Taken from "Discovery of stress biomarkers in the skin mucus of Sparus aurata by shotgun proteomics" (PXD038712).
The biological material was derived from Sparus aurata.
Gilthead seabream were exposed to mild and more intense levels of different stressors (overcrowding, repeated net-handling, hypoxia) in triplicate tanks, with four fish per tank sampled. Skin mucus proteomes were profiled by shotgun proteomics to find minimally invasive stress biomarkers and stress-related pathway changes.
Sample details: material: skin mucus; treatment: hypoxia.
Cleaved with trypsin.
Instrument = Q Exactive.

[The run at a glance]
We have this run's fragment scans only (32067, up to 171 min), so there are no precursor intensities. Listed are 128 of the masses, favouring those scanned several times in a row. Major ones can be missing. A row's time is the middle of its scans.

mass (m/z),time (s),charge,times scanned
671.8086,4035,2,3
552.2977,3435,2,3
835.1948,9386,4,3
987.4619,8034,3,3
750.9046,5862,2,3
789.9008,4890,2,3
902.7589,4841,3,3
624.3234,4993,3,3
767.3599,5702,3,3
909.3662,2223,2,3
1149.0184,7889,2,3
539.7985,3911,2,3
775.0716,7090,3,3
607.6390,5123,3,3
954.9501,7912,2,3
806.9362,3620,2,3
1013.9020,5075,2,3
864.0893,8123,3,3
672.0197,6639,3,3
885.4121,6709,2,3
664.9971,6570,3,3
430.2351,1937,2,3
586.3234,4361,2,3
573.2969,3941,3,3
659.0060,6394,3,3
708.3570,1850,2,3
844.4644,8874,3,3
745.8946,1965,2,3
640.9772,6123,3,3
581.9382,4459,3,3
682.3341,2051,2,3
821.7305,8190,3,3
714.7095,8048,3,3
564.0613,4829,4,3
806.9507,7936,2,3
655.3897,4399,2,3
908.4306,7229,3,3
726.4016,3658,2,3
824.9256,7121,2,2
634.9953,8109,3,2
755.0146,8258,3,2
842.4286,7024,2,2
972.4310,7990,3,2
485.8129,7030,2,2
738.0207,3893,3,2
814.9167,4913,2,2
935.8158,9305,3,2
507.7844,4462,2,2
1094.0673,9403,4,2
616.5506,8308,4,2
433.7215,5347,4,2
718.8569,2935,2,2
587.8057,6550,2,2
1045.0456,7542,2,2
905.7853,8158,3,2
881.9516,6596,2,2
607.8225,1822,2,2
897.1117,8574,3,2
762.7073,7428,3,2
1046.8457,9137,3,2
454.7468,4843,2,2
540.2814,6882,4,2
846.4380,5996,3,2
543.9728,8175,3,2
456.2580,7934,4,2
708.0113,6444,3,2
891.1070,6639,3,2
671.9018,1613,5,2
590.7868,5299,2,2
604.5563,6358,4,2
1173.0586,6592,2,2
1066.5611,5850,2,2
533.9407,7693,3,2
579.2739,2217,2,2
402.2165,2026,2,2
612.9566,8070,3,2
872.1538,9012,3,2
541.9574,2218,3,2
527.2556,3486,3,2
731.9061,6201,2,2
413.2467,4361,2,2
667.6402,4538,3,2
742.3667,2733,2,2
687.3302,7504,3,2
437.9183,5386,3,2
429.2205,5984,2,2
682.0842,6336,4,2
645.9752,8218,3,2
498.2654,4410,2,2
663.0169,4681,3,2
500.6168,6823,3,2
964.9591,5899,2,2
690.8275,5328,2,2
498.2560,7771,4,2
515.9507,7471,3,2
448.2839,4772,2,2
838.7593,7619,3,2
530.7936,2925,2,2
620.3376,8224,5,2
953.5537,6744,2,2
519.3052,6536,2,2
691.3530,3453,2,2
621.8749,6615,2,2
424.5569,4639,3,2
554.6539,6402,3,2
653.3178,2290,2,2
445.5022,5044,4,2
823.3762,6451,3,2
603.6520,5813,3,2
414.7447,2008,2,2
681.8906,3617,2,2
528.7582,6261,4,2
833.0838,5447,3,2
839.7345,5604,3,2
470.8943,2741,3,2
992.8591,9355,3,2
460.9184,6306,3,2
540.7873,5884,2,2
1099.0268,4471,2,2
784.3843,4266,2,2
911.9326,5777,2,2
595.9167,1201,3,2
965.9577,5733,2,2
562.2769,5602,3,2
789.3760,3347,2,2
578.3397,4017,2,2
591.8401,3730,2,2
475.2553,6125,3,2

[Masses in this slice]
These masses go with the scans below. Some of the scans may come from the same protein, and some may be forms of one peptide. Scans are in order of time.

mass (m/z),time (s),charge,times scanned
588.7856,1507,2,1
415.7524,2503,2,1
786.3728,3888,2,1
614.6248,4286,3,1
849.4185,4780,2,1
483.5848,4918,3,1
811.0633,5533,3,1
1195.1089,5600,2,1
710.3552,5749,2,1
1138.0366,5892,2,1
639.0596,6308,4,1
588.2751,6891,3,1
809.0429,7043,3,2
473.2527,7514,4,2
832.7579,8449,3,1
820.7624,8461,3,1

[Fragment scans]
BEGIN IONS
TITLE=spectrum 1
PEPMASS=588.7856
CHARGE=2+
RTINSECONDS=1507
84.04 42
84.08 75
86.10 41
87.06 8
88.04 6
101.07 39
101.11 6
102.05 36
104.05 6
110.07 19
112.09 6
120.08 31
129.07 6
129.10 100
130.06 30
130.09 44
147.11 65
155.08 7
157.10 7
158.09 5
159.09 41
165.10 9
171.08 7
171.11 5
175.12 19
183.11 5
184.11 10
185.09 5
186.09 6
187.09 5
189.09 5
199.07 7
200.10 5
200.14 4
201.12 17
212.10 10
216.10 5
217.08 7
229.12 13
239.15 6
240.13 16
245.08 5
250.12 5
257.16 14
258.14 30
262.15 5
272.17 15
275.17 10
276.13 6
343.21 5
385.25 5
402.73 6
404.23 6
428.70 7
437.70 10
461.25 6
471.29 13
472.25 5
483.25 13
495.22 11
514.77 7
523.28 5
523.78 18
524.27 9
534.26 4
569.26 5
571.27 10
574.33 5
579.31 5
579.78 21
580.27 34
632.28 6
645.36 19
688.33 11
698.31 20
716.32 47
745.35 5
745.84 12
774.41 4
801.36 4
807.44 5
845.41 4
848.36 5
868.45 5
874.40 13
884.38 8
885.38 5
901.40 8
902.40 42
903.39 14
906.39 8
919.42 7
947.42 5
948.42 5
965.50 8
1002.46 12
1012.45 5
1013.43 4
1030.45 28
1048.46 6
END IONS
Top candidate: ESVRDEWQK (secure)
Fragment annotation: 84.04 [imm. E-H2O], 84.08 [imm. K-NH3], 88.04 [imm. D], 101.07 [imm. Q], 101.11 [imm. K], 102.05 [a1], 112.09 [imm. R-NH3], 129.10 [y1-H2O], 130.09 [y1-NH3], 147.11 [y1], 159.09 [imm. W], 189.09 [a2], 199.07 [b2-H2O], 217.08 [b2], 257.16 [y2-H2O], 258.14 [y2-NH3], 275.17 [y2], 343.21 [SVR internal], 461.25 [y3], 472.25 [b4], 569.26 [b5-H2O], 579.78 [precursor-H2O^2], 580.27 [precursor-NH3^2], 688.33 [a6], 698.31 [b6-H2O], 716.32 [b6], 874.40 [a7], 884.38 [b7-H2O], 885.38 [b7-NH3], 902.40 [b7], 1002.46 [a8], 1012.45 [b8-H2O], 1013.43 [b8-NH3], 1030.45 [b8]

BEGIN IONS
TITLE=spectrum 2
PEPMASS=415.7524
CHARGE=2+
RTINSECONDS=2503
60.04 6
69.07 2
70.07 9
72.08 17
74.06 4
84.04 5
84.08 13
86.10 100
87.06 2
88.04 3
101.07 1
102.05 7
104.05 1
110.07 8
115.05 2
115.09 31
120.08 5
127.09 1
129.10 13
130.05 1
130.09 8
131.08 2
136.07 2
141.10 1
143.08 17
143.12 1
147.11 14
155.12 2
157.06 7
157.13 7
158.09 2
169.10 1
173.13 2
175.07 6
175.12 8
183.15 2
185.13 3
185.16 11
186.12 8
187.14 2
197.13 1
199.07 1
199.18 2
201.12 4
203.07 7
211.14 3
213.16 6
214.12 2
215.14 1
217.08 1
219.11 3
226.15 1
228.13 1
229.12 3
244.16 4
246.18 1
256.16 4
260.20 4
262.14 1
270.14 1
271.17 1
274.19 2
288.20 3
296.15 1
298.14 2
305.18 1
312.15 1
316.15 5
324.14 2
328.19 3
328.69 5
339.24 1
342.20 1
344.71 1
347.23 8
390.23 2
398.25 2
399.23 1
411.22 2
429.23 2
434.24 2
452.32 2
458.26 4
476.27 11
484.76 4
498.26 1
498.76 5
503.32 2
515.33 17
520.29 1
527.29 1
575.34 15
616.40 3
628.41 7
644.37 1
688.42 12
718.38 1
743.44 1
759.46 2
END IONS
Top candidate: AALVESLK (secure)
Fragment annotation: 60.04 [imm. S], 72.08 [imm. V], 84.04 [imm. E-H2O], 84.08 [imm. K-NH3], 86.10 [imm. L/I], 102.05 [imm. E], 115.09 [a2], 129.10 [y1-H2O], 130.09 [y1-NH3], 143.08 [b2], 147.11 [y1], 157.13 [AL-CO internal], 173.13 [SL-CO internal], 185.13 [AL internal], 185.16 [LV-CO internal], 199.07 [ES-H2O internal], 201.12 [SL internal], 213.16 [LV internal], 217.08 [ES internal], 229.12 [VE internal], 256.16 [b3], 260.20 [y2], 342.20 [LVE internal], 344.71 [y6^2], 347.23 [y3], 429.23 [LVES internal], 458.26 [y4-H2O], 476.27 [y4], 575.34 [y5], 688.42 [y6], 759.46 [y7]
Likely co-fragmented peptide: SDIVQLR/2 at m/z 415.74, with 175.12 [y1], 203.07 [b2], 288.20 [y2], 316.15 [b3], 515.33 [y4], 628.41 [y5], 743.44 [y6]

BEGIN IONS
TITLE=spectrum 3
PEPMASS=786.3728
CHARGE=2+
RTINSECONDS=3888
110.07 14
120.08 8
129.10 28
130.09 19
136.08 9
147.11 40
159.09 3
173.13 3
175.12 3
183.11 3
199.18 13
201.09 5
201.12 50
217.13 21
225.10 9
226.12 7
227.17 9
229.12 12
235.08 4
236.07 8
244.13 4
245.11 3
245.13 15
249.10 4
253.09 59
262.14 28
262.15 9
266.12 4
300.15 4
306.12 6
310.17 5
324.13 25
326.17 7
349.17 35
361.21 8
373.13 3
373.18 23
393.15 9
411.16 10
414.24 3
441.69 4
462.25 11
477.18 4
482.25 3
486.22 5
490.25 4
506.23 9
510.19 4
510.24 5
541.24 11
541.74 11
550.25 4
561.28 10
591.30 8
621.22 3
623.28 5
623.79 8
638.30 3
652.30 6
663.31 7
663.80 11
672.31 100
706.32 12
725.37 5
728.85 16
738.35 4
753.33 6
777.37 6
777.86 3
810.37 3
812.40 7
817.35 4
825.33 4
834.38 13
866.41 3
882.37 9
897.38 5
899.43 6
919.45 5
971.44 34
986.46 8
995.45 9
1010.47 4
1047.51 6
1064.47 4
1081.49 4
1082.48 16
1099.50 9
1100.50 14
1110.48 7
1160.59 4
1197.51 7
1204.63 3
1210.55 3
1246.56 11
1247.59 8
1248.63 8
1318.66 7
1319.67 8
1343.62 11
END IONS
Top candidate: DLPFQHQDEISDK (secure)
Fragment annotation: 110.07 [imm. H], 120.08 [imm. F], 129.10 [y1-H2O], 130.09 [y1-NH3], 147.11 [y1], 201.12 [a2], 217.13 [PF-CO internal], 229.12 [b2], 244.13 [y2-H2O], 245.11 [y2-NH3], 245.13 [PF internal], 262.14 [y2], 266.12 [QH internal], 326.17 [b3], 349.17 [y3], 373.13 [QDE internal], 373.18 [PFQ internal], 462.25 [y4], 486.22 [y8^2], 510.19 [HQDE internal], 510.24 [PFQH internal], 541.24 [y9-H2O^2], 541.74 [y9-NH3^2], 550.25 [y9^2], 591.30 [y5], 623.79 [y10^2], 638.30 [PFQHQ internal], 663.31 [y11-H2O^2], 663.80 [y11-NH3^2], 672.31 [y11^2], 706.32 [y6], 728.85 [y12^2], 738.35 [b6], 753.33 [PFQHQD internal], 777.37 [precursor-H2O^2], 777.86 [precursor-NH3^2], 817.35 [y7-NH3], 834.38 [y7], 866.41 [b7], 971.44 [y8], 1081.49 [y9-H2O], 1082.48 [y9-NH3], 1099.50 [y9], 1110.48 [b9], 1246.56 [y10], 1343.62 [y11]

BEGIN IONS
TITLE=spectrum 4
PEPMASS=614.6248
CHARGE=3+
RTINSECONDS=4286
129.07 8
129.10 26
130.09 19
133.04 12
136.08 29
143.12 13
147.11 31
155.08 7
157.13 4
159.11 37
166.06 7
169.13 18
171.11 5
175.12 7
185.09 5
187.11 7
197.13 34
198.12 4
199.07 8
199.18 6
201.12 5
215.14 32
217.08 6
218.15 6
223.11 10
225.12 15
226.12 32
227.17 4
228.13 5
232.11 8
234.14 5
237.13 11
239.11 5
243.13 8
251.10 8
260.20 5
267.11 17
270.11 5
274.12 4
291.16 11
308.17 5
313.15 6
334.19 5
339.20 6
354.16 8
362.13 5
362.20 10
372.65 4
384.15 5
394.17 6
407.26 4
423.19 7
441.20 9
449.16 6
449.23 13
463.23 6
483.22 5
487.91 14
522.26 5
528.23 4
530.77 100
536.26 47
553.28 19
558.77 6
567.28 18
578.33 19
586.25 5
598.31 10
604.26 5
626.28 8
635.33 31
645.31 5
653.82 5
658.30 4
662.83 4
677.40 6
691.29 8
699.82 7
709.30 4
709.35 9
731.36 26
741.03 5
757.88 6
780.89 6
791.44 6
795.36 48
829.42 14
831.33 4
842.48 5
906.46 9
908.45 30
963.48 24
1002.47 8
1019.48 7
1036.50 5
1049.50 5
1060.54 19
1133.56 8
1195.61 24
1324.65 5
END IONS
Top candidate: EIESYSPQLC(cam)VSSAGSK (secure)
Fragment annotation: 129.10 [y1-H2O], 130.09 [y1-NH3], 133.04 [imm. C(cam)], 136.08 [imm. Y], 147.11 [y1], 215.14 [a2], 225.12 [y5^2], 234.14 [y2], 243.13 [b2], 291.16 [y3], 313.15 [SPQ internal], 339.20 [PQL internal], 354.16 [b3-H2O], 362.20 [y4], 441.20 [b4-H2O], 449.23 [y5], 536.26 [y6], 558.77 [y11-NH3^2], 567.28 [y11^2], 604.26 [b5-H2O], 635.33 [y7], 691.29 [b6-H2O], 709.30 [b6], 795.36 [y8], 908.45 [y9], 1019.48 [y10-NH3], 1036.50 [y10], 1133.56 [y11]

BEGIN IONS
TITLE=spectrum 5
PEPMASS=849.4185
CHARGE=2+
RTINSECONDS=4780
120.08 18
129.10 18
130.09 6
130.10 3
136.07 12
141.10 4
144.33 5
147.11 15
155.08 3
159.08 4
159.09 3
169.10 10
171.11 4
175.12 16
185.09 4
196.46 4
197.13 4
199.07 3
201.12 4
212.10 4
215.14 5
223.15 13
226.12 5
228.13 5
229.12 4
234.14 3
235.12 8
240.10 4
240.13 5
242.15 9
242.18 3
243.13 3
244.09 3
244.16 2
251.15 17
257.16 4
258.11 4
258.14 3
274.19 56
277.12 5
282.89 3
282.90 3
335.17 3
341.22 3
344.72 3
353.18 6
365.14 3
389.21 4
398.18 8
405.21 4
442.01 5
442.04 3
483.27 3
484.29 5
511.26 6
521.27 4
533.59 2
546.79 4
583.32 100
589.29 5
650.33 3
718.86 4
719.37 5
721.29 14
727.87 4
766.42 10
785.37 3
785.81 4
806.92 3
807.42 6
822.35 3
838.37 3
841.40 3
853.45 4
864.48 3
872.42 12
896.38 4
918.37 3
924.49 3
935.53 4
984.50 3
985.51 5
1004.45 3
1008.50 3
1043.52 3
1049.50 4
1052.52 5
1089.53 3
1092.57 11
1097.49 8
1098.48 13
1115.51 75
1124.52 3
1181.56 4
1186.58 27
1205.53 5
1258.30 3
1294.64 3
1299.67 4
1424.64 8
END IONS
Top candidate: QDWSDRIVDPPDVR (probable)
Fragment annotation: 159.09 [imm. W], 175.12 [y1], 244.09 [b2], 257.16 [y2-NH3], 274.19 [y2], 389.21 [y3], 484.29 [DRIV internal], 583.32 [y5], 718.86 [y12-H2O^2], 719.37 [y12-H2O^2+i], 727.87 [y12^2], 1097.49 [b9-H2O], 1098.48 [b9-NH3], 1115.51 [b9], 1424.64 [b12]

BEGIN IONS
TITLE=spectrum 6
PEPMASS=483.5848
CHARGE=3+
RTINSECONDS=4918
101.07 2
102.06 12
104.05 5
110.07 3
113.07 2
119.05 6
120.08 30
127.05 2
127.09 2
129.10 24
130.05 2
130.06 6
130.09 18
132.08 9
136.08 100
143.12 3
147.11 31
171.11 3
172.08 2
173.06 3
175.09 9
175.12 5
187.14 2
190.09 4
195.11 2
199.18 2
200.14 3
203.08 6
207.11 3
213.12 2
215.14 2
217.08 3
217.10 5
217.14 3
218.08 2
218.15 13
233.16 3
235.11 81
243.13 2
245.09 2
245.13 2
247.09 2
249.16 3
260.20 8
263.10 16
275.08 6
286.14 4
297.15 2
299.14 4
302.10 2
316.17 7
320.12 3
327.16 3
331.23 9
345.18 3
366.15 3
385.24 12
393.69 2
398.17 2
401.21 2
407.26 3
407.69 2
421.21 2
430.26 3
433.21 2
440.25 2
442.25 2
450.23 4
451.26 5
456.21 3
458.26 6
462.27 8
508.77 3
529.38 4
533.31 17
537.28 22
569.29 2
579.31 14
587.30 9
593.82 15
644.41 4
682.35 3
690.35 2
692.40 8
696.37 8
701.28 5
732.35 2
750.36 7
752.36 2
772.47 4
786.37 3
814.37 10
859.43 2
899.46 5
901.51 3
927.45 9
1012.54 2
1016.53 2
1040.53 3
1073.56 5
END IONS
Top candidate: DFLGDEQDRIIK (secure)
Fragment annotation: 101.07 [imm. Q], 102.06 [imm. E], 120.08 [imm. F], 129.10 [y1-H2O], 130.09 [y1-NH3], 147.11 [y1], 187.14 [y3^2], 235.11 [a2], 245.09 [b2-H2O], 260.20 [y2], 263.10 [b2], 286.14 [LGD internal], 302.10 [GDE internal], 433.21 [b4], 442.25 [y7-H2O^2], 451.26 [y7^2], 508.77 [y8^2], 529.38 [y4], 537.28 [y9^2], 593.82 [y10^2], 644.41 [y5], 772.47 [y6], 901.51 [y7], 1016.53 [y8], 1073.56 [y9]

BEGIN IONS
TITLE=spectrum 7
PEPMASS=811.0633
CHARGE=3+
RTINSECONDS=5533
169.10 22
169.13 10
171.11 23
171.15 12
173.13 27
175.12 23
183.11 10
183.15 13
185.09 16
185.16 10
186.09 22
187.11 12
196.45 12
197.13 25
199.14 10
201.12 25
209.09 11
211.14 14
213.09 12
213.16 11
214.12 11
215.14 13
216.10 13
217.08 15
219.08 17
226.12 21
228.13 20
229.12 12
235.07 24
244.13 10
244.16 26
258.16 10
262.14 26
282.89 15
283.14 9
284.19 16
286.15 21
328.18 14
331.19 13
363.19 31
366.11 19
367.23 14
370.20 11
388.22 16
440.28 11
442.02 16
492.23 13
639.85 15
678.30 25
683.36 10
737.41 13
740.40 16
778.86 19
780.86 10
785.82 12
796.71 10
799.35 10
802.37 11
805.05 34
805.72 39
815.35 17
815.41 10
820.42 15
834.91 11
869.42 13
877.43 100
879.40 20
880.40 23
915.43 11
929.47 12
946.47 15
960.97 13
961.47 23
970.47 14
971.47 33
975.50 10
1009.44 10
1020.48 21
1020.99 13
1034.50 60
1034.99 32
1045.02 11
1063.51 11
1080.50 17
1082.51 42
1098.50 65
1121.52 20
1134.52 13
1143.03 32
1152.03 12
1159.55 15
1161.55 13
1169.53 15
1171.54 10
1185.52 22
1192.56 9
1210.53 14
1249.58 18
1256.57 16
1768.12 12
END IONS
Top candidate: RTNPNRPITVESLC(cam)DWETDK (probable)
Fragment annotation: 244.13 [y2-H2O], 258.16 [b2], 262.14 [y2], 363.19 [y3], 370.20 [b6^2], 492.23 [y4], 639.85 [b11^2], 678.30 [y5], 683.36 [b12^2], 805.05 [precursor-H2O^3], 877.43 [b15^2], 961.47 [b16-H2O^2], 970.47 [b16^2], 1034.99 [b17^2], 1134.52 [b19-NH3^2], 1143.03 [b19^2]

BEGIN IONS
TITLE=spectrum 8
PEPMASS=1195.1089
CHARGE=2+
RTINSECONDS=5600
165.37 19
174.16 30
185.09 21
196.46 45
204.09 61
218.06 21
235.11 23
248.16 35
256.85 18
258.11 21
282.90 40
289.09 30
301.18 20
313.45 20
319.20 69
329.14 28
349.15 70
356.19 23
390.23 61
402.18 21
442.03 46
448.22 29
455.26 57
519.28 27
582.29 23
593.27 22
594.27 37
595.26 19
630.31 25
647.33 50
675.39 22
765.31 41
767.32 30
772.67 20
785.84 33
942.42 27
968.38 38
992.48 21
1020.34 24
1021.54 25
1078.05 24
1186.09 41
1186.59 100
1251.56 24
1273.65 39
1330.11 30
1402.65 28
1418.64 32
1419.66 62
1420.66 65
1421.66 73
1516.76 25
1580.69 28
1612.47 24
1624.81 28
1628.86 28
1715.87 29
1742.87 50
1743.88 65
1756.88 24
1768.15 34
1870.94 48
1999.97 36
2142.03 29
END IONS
Top candidate: YANVANQLNERENLLQEAATK (secure)
Fragment annotation: 235.11 [b2], 248.16 [y2], 301.18 [y3-H2O], 319.20 [y3], 329.14 [QEA internal], 349.15 [b3], 356.19 [NQL internal], 390.23 [y4], 448.22 [b4], 519.28 [y5], 630.31 [y6-NH3], 647.33 [y6], 1078.05 [y19^2], 1186.09 [precursor-H2O^2], 1186.59 [precursor-NH3^2], 1402.65 [b12], 1628.86 [y14], 1742.87 [b15], 1743.88 [b15+i], 1870.94 [b16], 1999.97 [b17], 2142.03 [b19]

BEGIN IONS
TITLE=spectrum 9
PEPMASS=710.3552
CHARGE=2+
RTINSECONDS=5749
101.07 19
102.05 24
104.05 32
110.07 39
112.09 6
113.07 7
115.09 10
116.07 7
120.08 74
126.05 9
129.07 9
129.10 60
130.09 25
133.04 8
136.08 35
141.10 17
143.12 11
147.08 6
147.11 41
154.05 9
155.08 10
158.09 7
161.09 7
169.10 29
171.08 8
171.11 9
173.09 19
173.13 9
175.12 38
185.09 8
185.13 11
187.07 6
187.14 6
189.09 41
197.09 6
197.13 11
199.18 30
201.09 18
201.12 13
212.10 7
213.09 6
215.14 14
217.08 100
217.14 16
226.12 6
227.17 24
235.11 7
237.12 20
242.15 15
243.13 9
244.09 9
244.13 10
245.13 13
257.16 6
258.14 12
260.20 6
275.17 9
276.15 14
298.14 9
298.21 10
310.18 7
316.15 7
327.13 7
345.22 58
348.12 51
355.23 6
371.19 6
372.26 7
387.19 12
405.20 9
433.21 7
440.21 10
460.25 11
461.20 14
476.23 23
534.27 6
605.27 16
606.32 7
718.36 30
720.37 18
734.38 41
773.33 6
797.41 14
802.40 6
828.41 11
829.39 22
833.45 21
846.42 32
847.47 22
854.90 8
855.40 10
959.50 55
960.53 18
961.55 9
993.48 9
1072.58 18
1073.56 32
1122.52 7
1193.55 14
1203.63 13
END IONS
Top candidate: SEMLLQLEAEEK (secure)
Fragment annotation: 101.07 [imm. Q], 102.05 [imm. E], 104.05 [imm. M], 129.10 [y1-H2O], 130.09 [y1-NH3], 147.11 [y1], 189.09 [a2], 217.08 [b2], 258.14 [y2-H2O], 276.15 [y2], 348.12 [b3], 355.23 [LLQ internal], 371.19 [QLE internal], 387.19 [y3-H2O], 405.20 [y3], 433.21 [a4], 461.20 [b4], 476.23 [y4], 605.27 [y5], 718.36 [y6], 797.41 [b7-H2O], 828.41 [y7-H2O], 829.39 [y7-NH3], 846.42 [y7], 959.50 [y8], 1072.58 [y9], 1203.63 [y10]

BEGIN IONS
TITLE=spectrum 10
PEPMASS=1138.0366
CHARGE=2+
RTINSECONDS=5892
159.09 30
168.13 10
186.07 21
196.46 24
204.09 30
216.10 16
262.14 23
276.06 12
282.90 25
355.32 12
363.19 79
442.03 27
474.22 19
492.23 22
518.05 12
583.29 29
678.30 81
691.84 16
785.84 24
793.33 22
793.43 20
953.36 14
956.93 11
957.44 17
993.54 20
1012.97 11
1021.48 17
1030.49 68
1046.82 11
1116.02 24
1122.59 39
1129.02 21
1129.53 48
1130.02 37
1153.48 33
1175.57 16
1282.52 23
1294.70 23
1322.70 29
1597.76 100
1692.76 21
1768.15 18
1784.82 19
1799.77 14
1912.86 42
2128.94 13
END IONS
Against scan 7, this peptide measures about 156.11 Da lighter. Shared peaks include that scan's y2, y3, y4 and y5.
Top candidate: TNPNRPITVESLC(cam)DWETDK (secure)
Fragment annotation: 159.09 [imm. W], 216.10 [b2], 262.14 [y2], 276.06 [C(cam)D internal], 363.19 [y3], 474.22 [y4-H2O], 492.23 [y4], 583.29 [b5], 678.30 [y5], 793.33 [y6], 793.43 [b7], 953.36 [y7], 993.54 [b9], 1021.48 [y17-H2O^2], 1030.49 [y17^2], 1122.59 [b10], 1129.02 [precursor-H2O^2], 1129.53 [precursor-H2O^2+i], 1153.48 [y9], 1282.52 [y10], 1294.70 [a12], 1322.70 [b12], 1597.76 [b14], 1692.76 [y14], 1912.86 [b16], 2128.94 [b18]

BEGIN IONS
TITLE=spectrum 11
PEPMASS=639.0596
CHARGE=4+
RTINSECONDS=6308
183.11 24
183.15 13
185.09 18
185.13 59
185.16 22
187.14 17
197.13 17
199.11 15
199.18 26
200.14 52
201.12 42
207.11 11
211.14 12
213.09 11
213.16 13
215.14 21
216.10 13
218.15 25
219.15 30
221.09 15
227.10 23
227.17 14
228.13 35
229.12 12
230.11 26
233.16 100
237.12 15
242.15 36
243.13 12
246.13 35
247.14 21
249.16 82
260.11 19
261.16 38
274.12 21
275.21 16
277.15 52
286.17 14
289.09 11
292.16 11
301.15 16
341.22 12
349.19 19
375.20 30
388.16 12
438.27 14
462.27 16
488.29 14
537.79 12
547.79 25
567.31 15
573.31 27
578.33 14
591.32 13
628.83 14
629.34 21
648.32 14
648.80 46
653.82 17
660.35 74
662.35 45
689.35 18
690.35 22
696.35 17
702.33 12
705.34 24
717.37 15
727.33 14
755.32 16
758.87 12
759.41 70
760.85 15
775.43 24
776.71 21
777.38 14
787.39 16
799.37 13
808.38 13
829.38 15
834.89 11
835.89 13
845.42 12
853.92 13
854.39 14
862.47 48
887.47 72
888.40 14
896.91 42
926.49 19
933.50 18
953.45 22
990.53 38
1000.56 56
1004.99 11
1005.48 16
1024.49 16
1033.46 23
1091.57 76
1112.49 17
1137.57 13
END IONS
Top candidate: FLNLC(cam)IC(cam)QETHLDNVEEYKK (secure)
Fragment annotation: 233.16 [a2], 261.16 [b2], 275.21 [y2], 375.20 [b3], 438.27 [y3], 488.29 [b4], 567.31 [y4], 648.32 [b5], 696.35 [y5], 808.38 [y13-NH3^2], 888.40 [y14-NH3^2], 896.91 [y14^2], 953.45 [y15^2], 1024.49 [y8], 1033.46 [y16^2], 1137.57 [y9]

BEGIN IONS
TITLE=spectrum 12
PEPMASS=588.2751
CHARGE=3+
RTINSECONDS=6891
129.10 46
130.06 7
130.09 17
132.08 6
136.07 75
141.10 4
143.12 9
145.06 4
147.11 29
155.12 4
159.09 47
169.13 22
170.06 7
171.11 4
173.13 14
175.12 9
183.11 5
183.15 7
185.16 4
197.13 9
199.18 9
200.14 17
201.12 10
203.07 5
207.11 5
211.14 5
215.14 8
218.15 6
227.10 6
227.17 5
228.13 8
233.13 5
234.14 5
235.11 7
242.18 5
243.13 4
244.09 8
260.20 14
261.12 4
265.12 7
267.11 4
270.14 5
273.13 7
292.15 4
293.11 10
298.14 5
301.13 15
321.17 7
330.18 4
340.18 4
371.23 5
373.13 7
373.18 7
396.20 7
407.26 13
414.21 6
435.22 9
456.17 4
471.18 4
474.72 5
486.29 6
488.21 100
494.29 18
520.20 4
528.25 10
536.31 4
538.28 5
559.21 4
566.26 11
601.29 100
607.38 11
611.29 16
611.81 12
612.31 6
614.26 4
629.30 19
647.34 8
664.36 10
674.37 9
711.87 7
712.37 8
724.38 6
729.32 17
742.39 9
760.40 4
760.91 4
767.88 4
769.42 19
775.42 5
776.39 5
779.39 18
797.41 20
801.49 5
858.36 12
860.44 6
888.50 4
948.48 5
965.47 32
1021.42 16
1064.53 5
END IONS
Top candidate: HYLNTLYEYMNSSK (secure)
Fragment annotation: 129.10 [y1-H2O], 130.09 [y1-NH3], 136.07 [imm. Y], 147.11 [y1], 234.14 [y2], 273.13 [a2], 301.13 [b2], 321.17 [y3], 396.20 [b3-H2O], 414.21 [b3], 435.22 [y4], 456.17 [YEY internal], 528.25 [b4], 566.26 [y5], 611.29 [b5-H2O], 629.30 [b5], 724.38 [b6-H2O], 729.32 [y6], 742.39 [b6], 858.36 [y7], 1021.42 [y8]
Likely co-fragmented peptide: RTDDIPVWDQEFLK/3 at m/z 587.96, with 260.20 [y2], 373.18 [b3], 407.26 [y3], 488.21 [b4], 536.31 [y4], 601.29 [b5], 664.36 [y5], 779.39 [y6], 797.41 [b7], 965.47 [y7], 1064.53 [y8]

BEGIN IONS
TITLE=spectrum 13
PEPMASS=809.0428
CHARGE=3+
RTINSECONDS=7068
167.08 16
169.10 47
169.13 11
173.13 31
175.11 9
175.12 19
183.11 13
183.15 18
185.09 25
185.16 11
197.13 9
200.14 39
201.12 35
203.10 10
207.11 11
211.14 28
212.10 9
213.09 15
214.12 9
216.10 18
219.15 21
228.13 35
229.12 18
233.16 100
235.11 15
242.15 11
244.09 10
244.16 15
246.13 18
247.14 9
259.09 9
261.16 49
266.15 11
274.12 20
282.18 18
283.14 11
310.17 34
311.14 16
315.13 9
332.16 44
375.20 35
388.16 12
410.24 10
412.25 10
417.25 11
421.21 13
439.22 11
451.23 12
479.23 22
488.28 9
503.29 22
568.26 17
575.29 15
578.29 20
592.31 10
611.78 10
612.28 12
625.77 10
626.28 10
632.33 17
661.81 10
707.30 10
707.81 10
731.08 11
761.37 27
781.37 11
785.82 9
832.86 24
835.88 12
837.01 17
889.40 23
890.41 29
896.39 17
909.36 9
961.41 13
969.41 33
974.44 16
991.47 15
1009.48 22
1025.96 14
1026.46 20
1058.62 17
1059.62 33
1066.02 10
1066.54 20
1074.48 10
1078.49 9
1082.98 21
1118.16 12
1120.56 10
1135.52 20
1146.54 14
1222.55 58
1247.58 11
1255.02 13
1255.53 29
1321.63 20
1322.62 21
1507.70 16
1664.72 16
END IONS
Relative to scan 11, this peptide measures about 128.10 Da lighter. Recurring here: scan 11's b2, b3 and b4. Shifted by that mass: scan 11's y3 to 310.17 (y2 here), y4 to 439.22 (y3 here), y5 to 568.26 (y4 here), y8 to 896.39 (y7 here), y9 to 1009.48 (y8 here).
Top candidate: FLNLC(cam)IC(cam)QETHLDNVEEYK (secure)
Fragment annotation: 233.16 [a2], 261.16 [b2], 310.17 [y2], 375.20 [b3], 388.16 [NLC(cam) internal], 421.21 [y3-H2O], 439.22 [y3], 488.28 [b4], 568.26 [y4], 781.37 [y6], 832.86 [y13^2], 889.40 [y14^2], 896.39 [y7], 969.41 [y15^2], 991.47 [y8-H2O], 1009.48 [y8], 1025.96 [y16^2], 1026.46 [y16^2+i], 1082.98 [y17^2], 1146.54 [y9], 1247.58 [y10], 1664.72 [y13]
Likely co-fragmented peptide: IPAYFVTVNDPSVKPGEDMDGHYWVSGSTEEEAREK/5 at m/z 808.78, with 211.14 [b2], 282.18 [b3], 503.29 [y4], 592.31 [b5], 632.33 [y5], 761.37 [y6], 890.41 [y7], 1078.49 [y9], 1120.56 [b10], 1135.52 [y10], 1222.55 [y11], 1507.70 [y13]

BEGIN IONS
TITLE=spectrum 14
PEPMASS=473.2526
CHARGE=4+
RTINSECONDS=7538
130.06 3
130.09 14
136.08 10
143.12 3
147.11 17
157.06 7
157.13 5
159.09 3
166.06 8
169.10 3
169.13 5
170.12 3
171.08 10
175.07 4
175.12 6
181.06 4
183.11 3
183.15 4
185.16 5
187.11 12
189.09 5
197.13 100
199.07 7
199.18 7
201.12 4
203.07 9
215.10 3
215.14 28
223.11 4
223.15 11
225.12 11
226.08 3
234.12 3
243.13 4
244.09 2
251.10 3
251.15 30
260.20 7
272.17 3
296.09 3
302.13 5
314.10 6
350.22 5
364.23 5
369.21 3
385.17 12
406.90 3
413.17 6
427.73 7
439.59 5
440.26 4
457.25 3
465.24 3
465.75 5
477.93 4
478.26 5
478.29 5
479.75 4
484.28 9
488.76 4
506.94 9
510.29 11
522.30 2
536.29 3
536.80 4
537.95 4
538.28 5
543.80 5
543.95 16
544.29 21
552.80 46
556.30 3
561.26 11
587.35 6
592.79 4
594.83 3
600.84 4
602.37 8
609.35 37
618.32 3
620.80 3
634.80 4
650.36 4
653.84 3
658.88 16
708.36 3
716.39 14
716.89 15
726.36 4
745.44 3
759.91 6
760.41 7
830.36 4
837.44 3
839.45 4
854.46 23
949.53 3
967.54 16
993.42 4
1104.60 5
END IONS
Top candidate: EIESDVIHLHDRWLK (secure)
Fragment annotation: 130.09 [y1-NH3], 147.11 [y1], 159.09 [imm. W], 215.14 [a2], 225.12 [b2-H2O], 243.13 [b2], 260.20 [y2], 302.13 [SDV internal], 350.22 [VIH internal], 364.23 [IHL internal], 427.73 [y6^2], 439.59 [y10^3], 465.24 [DVIH internal], 477.93 [y11^3], 478.26 [y11^3+i], 484.28 [y7^2], 506.94 [y12^3], 543.80 [y8-H2O^2], 544.29 [y8-NH3^2], 552.80 [y8^2], 600.84 [y9-NH3^2], 602.37 [y4], 609.35 [y9^2], 650.36 [y10-NH3^2], 658.88 [y10^2], 716.39 [y11^2], 716.89 [y11^2+i], 759.91 [y12^2], 760.41 [y12^2+i], 854.46 [y6], 949.53 [y7-H2O], 967.54 [y7], 1104.60 [y8]

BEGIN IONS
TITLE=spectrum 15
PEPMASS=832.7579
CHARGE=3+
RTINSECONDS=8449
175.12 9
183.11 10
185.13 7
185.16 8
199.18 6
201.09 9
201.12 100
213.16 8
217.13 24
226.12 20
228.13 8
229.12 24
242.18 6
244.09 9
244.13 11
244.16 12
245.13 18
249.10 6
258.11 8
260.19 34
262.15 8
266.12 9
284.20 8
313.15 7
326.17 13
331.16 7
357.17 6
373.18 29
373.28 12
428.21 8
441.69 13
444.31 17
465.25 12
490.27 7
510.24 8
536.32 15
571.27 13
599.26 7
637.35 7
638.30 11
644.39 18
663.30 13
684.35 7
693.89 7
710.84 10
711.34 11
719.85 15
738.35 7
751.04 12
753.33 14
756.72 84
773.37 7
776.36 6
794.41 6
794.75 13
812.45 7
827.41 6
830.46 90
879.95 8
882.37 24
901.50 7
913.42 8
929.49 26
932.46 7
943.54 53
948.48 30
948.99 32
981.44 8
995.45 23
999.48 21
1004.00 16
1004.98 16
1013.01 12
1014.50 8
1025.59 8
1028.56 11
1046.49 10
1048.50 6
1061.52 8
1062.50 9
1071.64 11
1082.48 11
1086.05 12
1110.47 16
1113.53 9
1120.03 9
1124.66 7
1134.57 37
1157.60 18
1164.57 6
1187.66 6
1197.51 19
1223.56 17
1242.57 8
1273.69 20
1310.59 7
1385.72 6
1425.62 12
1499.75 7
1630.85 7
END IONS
Against scan 3, the neutral mass is about 924.52 Da heavier. The peaks in common include that scan's b2, b3, b6 and b9. Shifted by that mass, divided by the ion's charge: that scan's y1 to 1071.64 (y10 here), y3 to 1273.69 (y12 here), y6 to 1630.85 (y15 here), y8^2 to 948.48 (y17^2 here), y10^2 to 1086.05 (y19^2 here).
Top candidate: DLPFQHQDEISDKLGEAEALLK (secure)
Fragment annotation: 185.13 [AL internal], 201.09 [EA internal], 201.12 [a2], 217.13 [PF-CO internal], 229.12 [b2], 242.18 [y2-H2O], 244.09 [QD internal], 244.13 [DK internal], 245.13 [PF internal], 258.11 [GEA internal], 260.19 [y2], 266.12 [QH internal], 313.15 [SDK-H2O internal], 326.17 [b3], 331.16 [SDK internal], 373.18 [PFQ internal], 373.28 [y3], 444.31 [y4], 510.24 [PFQH internal], 536.32 [y10^2], 637.35 [y12^2], 638.30 [PFQHQ internal], 644.39 [y6], 693.89 [y13^2], 738.35 [b6], 753.33 [PFQHQD internal], 756.72 [y20^3], 794.41 [y21^3], 794.75 [y21^3+i], 812.45 [y8-H2O], 830.46 [y8], 879.95 [y16^2], 943.54 [y9], 948.48 [y17^2], 981.44 [b8], 1004.00 [y18-NH3^2], 1071.64 [y10], 1082.48 [a9], 1086.05 [y19^2], 1110.47 [b9], 1134.57 [y20^2], 1223.56 [b10], 1273.69 [y12], 1310.59 [b11], 1425.62 [b12], 1630.85 [y15]

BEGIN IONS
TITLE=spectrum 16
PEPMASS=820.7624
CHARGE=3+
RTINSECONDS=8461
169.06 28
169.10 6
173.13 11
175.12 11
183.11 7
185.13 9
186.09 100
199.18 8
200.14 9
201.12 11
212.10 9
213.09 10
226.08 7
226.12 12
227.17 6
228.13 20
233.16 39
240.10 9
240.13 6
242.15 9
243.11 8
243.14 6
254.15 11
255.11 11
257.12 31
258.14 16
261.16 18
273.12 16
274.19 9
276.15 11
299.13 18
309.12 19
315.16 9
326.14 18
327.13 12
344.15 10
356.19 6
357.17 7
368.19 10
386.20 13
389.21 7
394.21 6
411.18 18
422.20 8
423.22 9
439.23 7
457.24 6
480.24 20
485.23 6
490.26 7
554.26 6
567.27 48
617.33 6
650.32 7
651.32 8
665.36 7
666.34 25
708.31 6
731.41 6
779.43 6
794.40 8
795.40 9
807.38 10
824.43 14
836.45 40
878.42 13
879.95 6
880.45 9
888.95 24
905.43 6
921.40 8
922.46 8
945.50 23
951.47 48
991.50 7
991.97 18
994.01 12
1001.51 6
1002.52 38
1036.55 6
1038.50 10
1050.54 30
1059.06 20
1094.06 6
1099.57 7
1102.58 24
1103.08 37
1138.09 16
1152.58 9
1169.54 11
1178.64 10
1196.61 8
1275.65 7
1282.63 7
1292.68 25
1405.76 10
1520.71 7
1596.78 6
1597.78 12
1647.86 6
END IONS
Top candidate: ANASLNLENQINKVDGLVSGFEK (secure)
Fragment annotation: 169.06 [b2-NH3], 173.13 [SL-CO internal], 183.11 [SL-H2O internal], 186.09 [b2], 200.14 [LN-CO internal], 201.12 [SL internal], 228.13 [LN internal], 240.10 [b3-NH3], 242.15 [QI internal], 243.11 [NQ internal], 243.14 [NK internal], 255.11 [NAS-H2O internal], 257.12 [b3], 258.14 [y2-H2O], 273.12 [NAS internal], 276.15 [y2], 315.16 [SLN internal], 326.14 [b4-H2O], 327.13 [b4-NH3], 344.15 [b4], 356.19 [NQI internal], 357.17 [NLE internal], 386.20 [NASL internal], 423.22 [y3], 439.23 [b5-H2O], 457.24 [b5], 480.24 [y4], 485.23 [LENQ internal], 554.26 [b6-NH3], 567.27 [y5], 666.34 [y6], 779.43 [y7], 795.40 [b8-H2O], 824.43 [y15^2], 836.45 [y8], 879.95 [y16-H2O^2], 880.45 [y16-NH3^2], 888.95 [y16^2], 945.50 [y17^2], 951.47 [y9], 994.01 [y18-NH3^2], 1002.52 [y18^2], 1050.54 [y10], 1059.06 [y19^2], 1094.06 [y20-NH3^2], 1102.58 [y20^2], 1103.08 [y20^2+i], 1138.09 [y21^2], 1178.64 [y11], 1275.65 [y12-NH3], 1282.63 [b12], 1292.68 [y12], 1405.76 [y13], 1647.86 [y15]

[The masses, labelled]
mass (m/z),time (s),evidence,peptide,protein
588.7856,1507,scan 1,ESVRDEWQK,evpla
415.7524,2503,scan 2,AALVESLK,evpla
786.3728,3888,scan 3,DLPFQHQDEISDK,evpla
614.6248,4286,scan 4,EIESYSPQLC(cam)VSSAGSK,evpla
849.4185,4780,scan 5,QDWSDRIVDPPDVR,evpla
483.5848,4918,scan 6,DFLGDEQDRIIK,evpla
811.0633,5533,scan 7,RTNPNRPITVESLC(cam)DWETDK,evpla
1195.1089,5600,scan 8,YANVANQLNERENLLQEAATK,evpla
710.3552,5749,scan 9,SEMLLQLEAEEK,evpla
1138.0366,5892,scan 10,TNPNRPITVESLC(cam)DWETDK,evpla
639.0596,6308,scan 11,FLNLC(cam)IC(cam)QETHLDNVEEYKK,evpla
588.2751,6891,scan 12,HYLNTLYEYMNSSK,evpla
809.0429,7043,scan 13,FLNLC(cam)IC(cam)QETHLDNVEEYK,evpla
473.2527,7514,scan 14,EIESDVIHLHDRWLK,evpla
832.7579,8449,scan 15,DLPFQHQDEISDKLGEAEALLK,evpla
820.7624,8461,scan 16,ANASLNLENQINKVDGLVSGFEK,evpla

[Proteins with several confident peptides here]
- Scans 1, 2, 3, 4, 5, 6, 7, 8, 9, 10, 11, 12, 13, 14, 15 and 16: 16 peptides of Envoplakin a (evpla, A0A671YGU6). These scans cover residues 59-80, 99-113, 172-188, 210-223, 227-252, 296-324, 354-365, 391-410, 475-482, 607-629 and 707-727 of its 1991 residues.